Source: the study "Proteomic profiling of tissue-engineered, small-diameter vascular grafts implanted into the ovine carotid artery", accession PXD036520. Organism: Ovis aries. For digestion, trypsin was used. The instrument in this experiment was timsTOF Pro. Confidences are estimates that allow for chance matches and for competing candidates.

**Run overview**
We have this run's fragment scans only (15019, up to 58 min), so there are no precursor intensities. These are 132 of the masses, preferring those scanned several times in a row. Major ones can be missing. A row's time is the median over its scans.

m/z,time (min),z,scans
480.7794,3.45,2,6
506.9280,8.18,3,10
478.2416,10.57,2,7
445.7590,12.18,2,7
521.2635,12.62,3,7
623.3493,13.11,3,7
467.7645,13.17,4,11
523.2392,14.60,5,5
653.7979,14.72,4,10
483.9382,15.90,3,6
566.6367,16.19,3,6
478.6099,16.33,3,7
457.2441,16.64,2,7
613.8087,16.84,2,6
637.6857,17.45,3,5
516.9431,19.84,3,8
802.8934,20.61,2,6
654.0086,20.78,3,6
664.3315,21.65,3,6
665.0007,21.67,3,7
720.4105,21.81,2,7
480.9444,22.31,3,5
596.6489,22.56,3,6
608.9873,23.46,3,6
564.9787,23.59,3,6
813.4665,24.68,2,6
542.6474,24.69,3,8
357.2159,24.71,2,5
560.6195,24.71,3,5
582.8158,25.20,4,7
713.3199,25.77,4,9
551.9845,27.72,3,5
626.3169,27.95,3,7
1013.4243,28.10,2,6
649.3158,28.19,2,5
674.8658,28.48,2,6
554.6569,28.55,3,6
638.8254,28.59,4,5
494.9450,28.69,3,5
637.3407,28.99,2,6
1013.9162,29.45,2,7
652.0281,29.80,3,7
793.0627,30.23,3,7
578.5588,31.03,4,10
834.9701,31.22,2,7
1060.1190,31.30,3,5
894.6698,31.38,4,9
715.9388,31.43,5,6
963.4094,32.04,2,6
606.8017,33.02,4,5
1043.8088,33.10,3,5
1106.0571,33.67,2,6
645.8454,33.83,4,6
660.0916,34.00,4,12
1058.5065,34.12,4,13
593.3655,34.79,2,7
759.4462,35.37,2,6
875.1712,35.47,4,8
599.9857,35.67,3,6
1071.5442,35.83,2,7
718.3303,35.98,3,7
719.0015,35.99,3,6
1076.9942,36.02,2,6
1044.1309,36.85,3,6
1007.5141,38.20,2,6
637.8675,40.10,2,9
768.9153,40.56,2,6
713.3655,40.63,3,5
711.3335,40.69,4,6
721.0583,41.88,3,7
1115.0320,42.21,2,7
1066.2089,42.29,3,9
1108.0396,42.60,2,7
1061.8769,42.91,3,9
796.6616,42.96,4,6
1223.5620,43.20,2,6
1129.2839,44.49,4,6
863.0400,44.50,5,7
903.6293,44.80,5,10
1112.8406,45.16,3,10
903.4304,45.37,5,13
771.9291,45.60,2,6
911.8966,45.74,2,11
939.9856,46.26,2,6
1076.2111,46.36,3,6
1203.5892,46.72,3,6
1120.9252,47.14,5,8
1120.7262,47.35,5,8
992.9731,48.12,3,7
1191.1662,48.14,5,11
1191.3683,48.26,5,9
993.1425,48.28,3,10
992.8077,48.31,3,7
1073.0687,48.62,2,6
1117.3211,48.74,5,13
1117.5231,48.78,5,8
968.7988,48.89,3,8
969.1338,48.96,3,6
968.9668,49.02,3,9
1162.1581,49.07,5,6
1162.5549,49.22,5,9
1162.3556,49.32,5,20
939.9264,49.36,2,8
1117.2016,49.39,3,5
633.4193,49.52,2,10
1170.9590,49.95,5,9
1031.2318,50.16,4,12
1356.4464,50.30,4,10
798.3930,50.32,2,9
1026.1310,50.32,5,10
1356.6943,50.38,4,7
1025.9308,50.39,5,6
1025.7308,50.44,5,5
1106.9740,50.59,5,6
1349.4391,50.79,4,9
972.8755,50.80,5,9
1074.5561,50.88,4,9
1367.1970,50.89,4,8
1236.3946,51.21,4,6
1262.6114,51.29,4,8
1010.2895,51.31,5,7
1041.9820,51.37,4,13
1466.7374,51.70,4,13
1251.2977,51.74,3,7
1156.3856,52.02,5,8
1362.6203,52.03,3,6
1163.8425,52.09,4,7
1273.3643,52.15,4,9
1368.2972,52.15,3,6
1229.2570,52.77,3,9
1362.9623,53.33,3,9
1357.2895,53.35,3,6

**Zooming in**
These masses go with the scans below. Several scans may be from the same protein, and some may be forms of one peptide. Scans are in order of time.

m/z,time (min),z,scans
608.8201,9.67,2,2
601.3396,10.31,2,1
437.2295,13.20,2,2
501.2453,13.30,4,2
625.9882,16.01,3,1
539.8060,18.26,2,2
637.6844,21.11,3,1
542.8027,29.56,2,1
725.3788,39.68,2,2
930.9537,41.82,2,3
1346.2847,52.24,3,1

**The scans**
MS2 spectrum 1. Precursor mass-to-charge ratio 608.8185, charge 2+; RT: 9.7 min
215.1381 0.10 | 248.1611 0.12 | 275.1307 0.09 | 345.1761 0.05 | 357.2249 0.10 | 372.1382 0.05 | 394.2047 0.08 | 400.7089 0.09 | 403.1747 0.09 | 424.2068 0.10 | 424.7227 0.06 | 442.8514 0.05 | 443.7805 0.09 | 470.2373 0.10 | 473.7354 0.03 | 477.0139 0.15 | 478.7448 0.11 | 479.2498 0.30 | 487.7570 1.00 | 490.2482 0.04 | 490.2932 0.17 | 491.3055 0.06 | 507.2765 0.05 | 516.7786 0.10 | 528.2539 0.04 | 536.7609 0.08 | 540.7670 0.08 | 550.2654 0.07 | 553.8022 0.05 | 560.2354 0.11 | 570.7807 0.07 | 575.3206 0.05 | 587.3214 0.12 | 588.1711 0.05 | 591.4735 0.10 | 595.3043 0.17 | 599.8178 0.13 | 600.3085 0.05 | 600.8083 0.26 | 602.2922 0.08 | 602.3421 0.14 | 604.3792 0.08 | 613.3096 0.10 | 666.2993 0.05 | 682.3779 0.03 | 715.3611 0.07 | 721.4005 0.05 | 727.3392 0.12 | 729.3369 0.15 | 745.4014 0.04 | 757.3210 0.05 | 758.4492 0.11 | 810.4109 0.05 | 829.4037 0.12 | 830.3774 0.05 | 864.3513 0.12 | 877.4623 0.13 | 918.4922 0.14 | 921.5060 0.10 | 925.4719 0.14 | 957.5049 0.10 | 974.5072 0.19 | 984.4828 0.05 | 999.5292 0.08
Ion assignments: y2 = 248.1611; y4 = 490.2932; y7 = 877.4623; y8 = 974.5072; y8++ = 487.7570; b6 = 727.3392; y3-NH3 = 345.1761; y6-H2O = 745.4014; y8-H2O++ = 478.7448; y8-NH3++ = 479.2498; a2 = 215.1381; precursor-H2O++ = 599.8178; precursor-NH3++ = 600.3085; int. PNC(cam)LK = 613.3096
Possible peptides:
* ELPNC(cam)LKNTK (prob. 0.90)
Source protein: Protein S100 (JEQ12_000892, A0A836D6Y9)

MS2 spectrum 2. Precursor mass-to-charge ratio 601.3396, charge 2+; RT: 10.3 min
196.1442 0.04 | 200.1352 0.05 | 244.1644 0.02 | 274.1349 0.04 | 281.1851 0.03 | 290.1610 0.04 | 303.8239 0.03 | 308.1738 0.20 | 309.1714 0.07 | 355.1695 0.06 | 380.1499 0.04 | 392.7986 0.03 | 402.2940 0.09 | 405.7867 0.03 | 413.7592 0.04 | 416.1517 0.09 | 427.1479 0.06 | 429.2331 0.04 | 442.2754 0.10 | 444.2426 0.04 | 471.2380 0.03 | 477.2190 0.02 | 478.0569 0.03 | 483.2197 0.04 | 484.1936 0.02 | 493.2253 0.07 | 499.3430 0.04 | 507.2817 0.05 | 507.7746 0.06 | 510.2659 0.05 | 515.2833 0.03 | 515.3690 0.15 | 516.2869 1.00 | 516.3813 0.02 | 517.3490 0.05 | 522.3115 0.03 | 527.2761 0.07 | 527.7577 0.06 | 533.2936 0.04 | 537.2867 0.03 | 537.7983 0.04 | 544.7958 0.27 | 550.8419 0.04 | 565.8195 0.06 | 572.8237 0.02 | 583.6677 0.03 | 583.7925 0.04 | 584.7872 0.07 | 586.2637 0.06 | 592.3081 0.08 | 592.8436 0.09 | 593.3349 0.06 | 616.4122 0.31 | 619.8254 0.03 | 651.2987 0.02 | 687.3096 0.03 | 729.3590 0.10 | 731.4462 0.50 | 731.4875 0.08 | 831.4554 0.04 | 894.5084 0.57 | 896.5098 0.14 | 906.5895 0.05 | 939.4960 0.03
Ion assignments: y4 = 515.3690; y5 = 616.4122; y6 = 731.4462; y7 = 894.5084; y8++ = 516.2869; y9++ = 544.7958; b3 = 308.1738; b4 = 471.2380; b5 = 586.2637; b6 = 687.3096; y8-H2O++ = 507.2817; y8-NH3++ = 507.7746; b3-H2O = 290.1610; int. YDT = 380.1499; int. DTLV = 429.2331
Possible peptides:
* LGHYDTLVKR (prob. 0.99)
Source protein: Protein S100 (JEQ12_000892, A0A836D6Y9)

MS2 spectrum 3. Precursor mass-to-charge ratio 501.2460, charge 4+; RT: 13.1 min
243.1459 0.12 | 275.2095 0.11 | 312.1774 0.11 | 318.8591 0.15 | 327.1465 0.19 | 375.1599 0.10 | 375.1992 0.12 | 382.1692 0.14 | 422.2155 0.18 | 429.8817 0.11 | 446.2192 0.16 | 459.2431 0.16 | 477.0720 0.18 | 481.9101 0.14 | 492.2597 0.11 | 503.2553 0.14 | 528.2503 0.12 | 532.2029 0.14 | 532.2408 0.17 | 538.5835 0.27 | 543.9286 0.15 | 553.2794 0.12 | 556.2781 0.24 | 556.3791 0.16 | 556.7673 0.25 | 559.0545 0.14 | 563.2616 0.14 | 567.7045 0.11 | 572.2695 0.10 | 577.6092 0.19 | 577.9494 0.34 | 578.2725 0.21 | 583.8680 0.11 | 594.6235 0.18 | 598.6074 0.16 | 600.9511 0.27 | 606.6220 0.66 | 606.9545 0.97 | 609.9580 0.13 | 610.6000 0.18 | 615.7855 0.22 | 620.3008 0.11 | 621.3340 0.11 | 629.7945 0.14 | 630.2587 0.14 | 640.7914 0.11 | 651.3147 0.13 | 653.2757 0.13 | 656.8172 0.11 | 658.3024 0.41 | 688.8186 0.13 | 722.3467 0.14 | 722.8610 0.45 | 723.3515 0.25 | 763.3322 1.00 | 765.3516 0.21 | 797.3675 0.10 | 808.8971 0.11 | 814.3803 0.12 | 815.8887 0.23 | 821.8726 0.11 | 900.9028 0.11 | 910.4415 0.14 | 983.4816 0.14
Ion assignments: y2 = 312.1774; y3 = 459.2431; y6 = 763.3322; y6++ = 382.1692; y7++ = 446.2192; y10++ = 629.7945; y11++ = 658.3024; y12++ = 722.3467; y12+++ = 481.9101; y14+++ = 543.9286; y15+++ = 577.6092; y16+++ = 606.6220; b11++ = 556.2781; b17+++ = 609.9580; y16-NH3++ = 900.9028; int. SC(cam)FH = 532.2029; y16+++ 13C = 606.9545
Possible peptides:
* ALSTGEKGFGYKGSC(cam)FHR (prob. 0.99)
Source protein: Peptidylprolyl isomerase A (PPIA, A0AC11ASR1)

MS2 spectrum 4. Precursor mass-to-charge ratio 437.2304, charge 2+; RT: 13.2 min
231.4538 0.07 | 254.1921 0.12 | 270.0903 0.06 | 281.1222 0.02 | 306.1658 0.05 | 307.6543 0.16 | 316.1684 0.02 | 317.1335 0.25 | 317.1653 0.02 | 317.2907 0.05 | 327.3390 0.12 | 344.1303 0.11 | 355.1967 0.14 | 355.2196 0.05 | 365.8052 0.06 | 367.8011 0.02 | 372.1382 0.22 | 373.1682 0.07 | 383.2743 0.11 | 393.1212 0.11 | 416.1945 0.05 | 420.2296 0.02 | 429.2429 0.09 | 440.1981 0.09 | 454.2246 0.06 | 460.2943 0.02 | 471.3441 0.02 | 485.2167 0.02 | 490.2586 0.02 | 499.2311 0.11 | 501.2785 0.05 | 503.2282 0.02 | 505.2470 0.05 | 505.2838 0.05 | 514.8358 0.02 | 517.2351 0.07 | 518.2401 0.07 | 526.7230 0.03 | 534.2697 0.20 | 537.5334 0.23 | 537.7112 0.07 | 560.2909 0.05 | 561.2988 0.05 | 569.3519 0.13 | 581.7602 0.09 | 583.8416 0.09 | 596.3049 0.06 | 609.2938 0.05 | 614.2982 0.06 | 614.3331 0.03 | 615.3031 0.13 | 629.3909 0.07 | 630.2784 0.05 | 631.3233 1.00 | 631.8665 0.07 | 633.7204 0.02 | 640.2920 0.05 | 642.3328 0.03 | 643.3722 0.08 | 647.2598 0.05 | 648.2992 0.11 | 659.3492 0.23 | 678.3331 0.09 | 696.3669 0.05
Ion assignments: y3 = 420.2296; y4 = 534.2697; y5 = 631.3233; y5++ = 316.1684; b4 = 454.2246; y4-NH3 = 517.2351; y5-NH3 = 614.2982; y5-NH3++ = 307.6543; int. LPNC(cam) = 485.2167
Possible peptides:
* ELPNC(cam)LK (prob. 0.80)
Source protein: Protein S100 (JEQ12_000892, A0A836D6Y9), if the peptide is right

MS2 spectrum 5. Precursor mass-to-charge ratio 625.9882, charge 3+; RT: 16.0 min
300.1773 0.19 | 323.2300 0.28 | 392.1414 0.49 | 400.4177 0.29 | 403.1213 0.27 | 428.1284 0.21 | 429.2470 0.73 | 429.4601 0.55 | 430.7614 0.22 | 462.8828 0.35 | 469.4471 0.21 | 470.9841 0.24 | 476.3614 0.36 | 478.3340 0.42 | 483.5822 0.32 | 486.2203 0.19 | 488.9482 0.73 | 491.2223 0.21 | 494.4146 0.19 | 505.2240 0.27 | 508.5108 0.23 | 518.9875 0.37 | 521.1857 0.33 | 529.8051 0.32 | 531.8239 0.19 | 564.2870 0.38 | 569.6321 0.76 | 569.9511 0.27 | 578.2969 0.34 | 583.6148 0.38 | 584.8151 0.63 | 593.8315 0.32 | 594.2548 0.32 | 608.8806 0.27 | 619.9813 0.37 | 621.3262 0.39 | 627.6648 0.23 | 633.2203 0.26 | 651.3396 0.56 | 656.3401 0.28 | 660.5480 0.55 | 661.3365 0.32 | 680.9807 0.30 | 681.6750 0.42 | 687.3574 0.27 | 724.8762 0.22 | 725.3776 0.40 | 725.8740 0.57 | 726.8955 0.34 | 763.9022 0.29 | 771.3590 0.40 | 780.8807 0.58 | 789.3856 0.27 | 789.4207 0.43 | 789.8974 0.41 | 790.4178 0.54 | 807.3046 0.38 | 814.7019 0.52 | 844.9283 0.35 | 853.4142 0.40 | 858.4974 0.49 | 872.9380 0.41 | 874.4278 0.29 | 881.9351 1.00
Ion assignments: y7++ = 429.2470; y10++ = 593.8315; y11++ = 651.3396; y12++ = 724.8762; y13++ = 789.3856; y14++ = 853.4142; y15++ = 881.9351; y10-H2O++ = 584.8151; y13-NH3++ = 780.8807; y15-H2O++ = 872.9380; precursor-H2O+++ = 619.9813; int. EFDE = 521.1857
Possible peptides:
* LGQEFDEVTPDDRKVK (prob. 0.90)
Source protein: Adipocyte fatty acid-binding protein 4 (FABP4, A9YUY8)

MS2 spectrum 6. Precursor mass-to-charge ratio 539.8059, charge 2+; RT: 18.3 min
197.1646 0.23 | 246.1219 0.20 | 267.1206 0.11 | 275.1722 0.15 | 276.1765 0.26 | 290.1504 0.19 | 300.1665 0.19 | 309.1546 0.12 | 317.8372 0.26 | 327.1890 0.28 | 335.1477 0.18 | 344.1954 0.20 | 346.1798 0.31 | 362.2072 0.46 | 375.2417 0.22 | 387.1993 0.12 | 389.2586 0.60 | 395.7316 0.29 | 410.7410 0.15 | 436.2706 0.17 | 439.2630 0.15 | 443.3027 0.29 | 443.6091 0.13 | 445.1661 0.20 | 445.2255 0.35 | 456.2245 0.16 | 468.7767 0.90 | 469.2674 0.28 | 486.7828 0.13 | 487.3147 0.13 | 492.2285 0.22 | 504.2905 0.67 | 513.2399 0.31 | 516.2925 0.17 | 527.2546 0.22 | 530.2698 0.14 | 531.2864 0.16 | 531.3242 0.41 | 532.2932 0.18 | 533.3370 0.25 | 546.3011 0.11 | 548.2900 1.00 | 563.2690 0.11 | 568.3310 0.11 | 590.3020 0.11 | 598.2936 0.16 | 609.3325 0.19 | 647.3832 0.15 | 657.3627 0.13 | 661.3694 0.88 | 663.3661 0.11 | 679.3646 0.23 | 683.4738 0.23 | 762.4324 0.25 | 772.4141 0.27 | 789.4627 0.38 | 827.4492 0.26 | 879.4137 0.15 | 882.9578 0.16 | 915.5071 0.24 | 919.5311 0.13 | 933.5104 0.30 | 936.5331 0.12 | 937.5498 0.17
Ion assignments: y2 = 275.1722; y3 = 362.2072; y4 = 548.2900; y5 = 661.3694; y6 = 789.4627; y7 = 936.5331; y7++ = 468.7767; y8++ = 504.2905; b3 = 290.1504; b5 = 531.3242; y3-H2O = 344.1954; y4-H2O = 530.2698; precursor-NH3++ = 531.2864; int. FKI = 389.2586
Possible peptides:
* AAFKIWSQK (prob. 0.99)
Source protein: 4-trimethylaminobutyraldehyde dehydrogenase (JEQ12_001131, A0A836D8J5)

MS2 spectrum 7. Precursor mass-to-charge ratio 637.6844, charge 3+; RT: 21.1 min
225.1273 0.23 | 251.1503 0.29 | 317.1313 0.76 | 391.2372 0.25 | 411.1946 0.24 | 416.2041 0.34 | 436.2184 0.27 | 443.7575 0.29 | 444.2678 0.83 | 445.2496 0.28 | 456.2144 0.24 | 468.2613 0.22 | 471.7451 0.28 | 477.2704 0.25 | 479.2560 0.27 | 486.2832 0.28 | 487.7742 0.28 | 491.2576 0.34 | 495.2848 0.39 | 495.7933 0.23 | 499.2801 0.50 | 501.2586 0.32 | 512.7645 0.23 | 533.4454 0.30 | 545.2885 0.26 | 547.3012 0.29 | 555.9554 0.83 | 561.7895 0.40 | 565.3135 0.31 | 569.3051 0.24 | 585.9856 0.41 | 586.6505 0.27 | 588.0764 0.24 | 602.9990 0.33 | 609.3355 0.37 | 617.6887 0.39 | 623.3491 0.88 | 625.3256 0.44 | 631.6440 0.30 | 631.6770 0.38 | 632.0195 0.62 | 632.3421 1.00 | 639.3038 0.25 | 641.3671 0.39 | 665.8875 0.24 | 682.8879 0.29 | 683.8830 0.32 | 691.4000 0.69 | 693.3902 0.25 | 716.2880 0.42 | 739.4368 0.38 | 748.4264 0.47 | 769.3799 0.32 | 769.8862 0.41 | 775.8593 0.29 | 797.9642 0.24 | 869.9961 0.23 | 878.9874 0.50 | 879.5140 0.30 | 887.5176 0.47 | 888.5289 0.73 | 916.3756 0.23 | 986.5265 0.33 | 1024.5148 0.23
Ion assignments: nothing assigned
Possible peptides: unidentified

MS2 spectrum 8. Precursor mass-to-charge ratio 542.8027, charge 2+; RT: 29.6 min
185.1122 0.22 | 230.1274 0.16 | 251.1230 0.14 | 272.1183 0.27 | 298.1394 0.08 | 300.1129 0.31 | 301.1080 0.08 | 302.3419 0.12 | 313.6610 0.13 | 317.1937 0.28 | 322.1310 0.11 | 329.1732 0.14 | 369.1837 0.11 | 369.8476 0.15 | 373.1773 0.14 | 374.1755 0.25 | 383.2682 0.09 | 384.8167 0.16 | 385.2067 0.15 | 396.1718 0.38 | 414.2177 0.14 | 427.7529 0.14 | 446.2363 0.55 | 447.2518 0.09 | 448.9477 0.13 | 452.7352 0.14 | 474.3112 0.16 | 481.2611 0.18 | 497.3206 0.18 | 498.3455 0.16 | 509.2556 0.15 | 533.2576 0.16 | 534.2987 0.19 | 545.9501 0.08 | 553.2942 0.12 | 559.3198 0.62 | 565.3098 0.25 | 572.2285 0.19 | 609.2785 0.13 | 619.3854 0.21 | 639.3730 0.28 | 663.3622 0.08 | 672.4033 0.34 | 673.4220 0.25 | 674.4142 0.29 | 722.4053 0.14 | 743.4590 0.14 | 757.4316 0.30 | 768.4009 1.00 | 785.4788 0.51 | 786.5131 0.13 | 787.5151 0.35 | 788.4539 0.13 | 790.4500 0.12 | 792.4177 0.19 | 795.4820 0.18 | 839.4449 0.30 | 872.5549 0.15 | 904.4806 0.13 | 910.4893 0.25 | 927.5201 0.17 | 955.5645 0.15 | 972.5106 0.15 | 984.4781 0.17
Ion assignments: y3 = 317.1937; y4 = 446.2363; y5 = 559.3198; y6 = 672.4033; b2 = 300.1129; b6 = 768.4009; b7 = 839.4449; b8 = 910.4893; b3-NH3 = 396.1718; b4-NH3 = 509.2556; a2 = 272.1183; a3 = 385.2067
Possible peptides:
* C(pyrocam)RILLEAAR (prob. 0.75)
Source protein: 4-trimethylaminobutyraldehyde dehydrogenase (JEQ12_001131, A0A836D8J5), if the peptide is right

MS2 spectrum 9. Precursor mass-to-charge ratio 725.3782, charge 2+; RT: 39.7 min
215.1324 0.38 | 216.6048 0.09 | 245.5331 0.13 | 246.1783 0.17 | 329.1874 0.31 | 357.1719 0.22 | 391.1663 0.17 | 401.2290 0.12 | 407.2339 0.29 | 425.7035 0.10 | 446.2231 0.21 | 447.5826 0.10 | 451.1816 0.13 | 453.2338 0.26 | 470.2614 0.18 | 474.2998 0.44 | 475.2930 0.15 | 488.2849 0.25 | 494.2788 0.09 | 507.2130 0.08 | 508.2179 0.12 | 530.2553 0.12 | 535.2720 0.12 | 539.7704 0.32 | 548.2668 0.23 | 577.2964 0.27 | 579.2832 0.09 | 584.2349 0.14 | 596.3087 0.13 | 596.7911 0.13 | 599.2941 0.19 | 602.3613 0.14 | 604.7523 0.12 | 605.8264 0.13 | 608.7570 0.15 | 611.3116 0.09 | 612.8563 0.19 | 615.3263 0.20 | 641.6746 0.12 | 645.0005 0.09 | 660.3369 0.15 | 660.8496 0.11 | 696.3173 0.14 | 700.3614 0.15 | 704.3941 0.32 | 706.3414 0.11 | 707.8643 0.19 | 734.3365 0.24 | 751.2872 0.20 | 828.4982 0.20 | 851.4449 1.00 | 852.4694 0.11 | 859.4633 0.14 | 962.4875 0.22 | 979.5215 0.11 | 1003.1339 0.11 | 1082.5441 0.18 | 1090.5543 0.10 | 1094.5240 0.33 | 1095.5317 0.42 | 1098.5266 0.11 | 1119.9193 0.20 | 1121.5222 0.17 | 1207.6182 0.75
Ion assignments: y2 = 246.1783; y4 = 474.2998; y6 = 704.3941; y7 = 851.4449; y8 = 979.5215; y9 = 1094.5240; y10 = 1207.6182; y11++ = 660.8496; b5 = 599.2941; y8-NH3 = 962.4875; b4-H2O = 453.2338; int. LDQ = 357.1719; y9 13C = 1095.5317
Possible peptides:
* EILDQFTEEVVK (prob. 0.99)
Source protein: 4-trimethylaminobutyraldehyde dehydrogenase (JEQ12_001131, A0A836D8J5)

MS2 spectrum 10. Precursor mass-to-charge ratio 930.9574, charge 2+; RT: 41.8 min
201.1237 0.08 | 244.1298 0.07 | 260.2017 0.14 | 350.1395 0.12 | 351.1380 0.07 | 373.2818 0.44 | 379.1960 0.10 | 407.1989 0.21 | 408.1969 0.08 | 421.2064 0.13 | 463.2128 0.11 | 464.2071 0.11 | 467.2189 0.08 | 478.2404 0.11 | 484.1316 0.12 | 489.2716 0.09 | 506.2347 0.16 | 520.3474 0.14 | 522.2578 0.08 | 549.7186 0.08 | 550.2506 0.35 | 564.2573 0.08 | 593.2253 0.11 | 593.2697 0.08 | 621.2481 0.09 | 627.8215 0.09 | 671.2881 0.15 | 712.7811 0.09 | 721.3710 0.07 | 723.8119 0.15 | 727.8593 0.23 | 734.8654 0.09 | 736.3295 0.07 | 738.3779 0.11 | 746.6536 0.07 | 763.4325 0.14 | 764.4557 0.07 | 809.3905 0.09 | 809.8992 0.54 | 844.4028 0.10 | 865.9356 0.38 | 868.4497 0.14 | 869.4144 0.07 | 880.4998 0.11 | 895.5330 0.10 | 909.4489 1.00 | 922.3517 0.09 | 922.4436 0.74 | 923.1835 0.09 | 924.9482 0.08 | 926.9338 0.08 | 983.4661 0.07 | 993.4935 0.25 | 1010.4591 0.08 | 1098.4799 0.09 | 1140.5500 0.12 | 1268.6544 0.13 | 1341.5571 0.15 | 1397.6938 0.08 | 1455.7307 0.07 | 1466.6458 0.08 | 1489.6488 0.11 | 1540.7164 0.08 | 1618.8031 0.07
Ion assignments: y2 = 260.2017; y3 = 373.2818; y4 = 520.3474; y6 = 763.4325; y8 = 993.4935; y9 = 1140.5500; y10 = 1268.6544; y11 = 1397.6938; y12++ = 727.8593; y13++ = 809.3905; y14++ = 865.9356; b2 = 244.1298; b3 = 407.1989; b4 = 464.2071; b8 = 983.4661; b9 = 1098.4799; b11 = 1341.5571; b11++ = 671.2881; a3 = 379.1960; precursor-NH3++ = 922.4436
Possible peptides:
* (carb)-SIYGEKFDDENFILK (prob. 0.85)
Source protein: Peptidylprolyl isomerase A (PPIA, A0AC11ASR1)

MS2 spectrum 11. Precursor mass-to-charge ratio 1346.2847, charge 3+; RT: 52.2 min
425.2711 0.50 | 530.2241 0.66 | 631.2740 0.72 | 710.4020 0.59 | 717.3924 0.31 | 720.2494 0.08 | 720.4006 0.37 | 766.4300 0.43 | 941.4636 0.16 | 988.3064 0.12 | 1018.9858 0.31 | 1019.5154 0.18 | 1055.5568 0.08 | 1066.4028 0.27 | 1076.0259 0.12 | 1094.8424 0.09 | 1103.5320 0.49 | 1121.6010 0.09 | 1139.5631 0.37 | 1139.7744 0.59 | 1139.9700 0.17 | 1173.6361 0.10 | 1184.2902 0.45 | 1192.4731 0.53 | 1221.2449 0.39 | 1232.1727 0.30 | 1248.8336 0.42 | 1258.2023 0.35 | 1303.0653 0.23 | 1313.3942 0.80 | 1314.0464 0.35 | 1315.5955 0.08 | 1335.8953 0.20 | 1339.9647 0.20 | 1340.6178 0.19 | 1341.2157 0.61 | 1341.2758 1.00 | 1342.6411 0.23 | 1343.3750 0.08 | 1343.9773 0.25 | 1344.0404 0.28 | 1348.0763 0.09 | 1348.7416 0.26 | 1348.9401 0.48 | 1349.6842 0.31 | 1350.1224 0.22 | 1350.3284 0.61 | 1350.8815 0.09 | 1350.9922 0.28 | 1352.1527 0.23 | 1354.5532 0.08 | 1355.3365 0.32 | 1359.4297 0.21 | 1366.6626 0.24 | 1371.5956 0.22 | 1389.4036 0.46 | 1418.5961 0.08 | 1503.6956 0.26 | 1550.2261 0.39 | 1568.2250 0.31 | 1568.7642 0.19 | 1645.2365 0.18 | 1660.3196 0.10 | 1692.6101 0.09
Ion assignments: y9 = 941.4636; y22++ = 1103.5320; y26++ = 1366.6626; b4 = 530.2241; b5 = 631.2740; b9 = 1192.4731; b24++ = 1371.5956; b30-H2O++ = 1645.2365; precursor-NH3+++ = 1340.6178
Possible peptides:
* WDIDTSWQC(cam)LEYYAGLAGSMAGEHIQLPGGSFGYTR (prob. 0.60)
Source protein: 4-trimethylaminobutyraldehyde dehydrogenase (JEQ12_001131, A0A836D8J5), if the peptide is right

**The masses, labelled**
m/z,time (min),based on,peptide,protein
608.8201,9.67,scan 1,ELPNC(cam)LKNTK,Protein S100 (A0A836D6Y9)
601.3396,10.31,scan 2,LGHYDTLVKR,Protein S100 (A0A836D6Y9)
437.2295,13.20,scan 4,ELPNC(cam)LK (uncertain),"Protein S100 (A0A836D6Y9), if the peptide is right"
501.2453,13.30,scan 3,ALSTGEKGFGYKGSC(cam)FHR,PPIA
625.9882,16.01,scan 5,LGQEFDEVTPDDRKVK,FABP4
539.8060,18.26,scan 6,AAFKIWSQK,4-trimethylaminobutyraldehyde dehydrogenase (A0A836D8J5)
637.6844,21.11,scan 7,unknown,-
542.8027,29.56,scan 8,C(pyrocam)RILLEAAR (uncertain),"4-trimethylaminobutyraldehyde dehydrogenase (A0A836D8J5), if the peptide is right"
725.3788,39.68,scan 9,EILDQFTEEVVK,4-trimethylaminobutyraldehyde dehydrogenase (A0A836D8J5)
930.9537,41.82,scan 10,(carb)-SIYGEKFDDENFILK,PPIA
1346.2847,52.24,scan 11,WDIDTSWQC(cam)LEYYAGLAGSMAGEHIQLPGGSFGYTR (uncertain),"4-trimethylaminobutyraldehyde dehydrogenase (A0A836D8J5), if the peptide is right"

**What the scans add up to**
- Scans 1 and 2: 2 peptides of Protein S100 (JEQ12_000892, A0A836D6Y9). These scans cover residues 22-31 and 40-49 of its 92 residues. Scan 4 may belong here too.
- Scans 3 and 10: 2 peptides of Peptidylprolyl isomerase A (PPIA, A0AC11ASR1). These scans cover residues 38-55 and 77-91 of its 164 residues.
- Scans 6 and 9: 2 peptides of 4-trimethylaminobutyraldehyde dehydrogenase (JEQ12_001131, A0A836D8J5). These scans cover residues 281-289 and 520-531 of its 715 residues. Scans 8 and 11 may belong here too.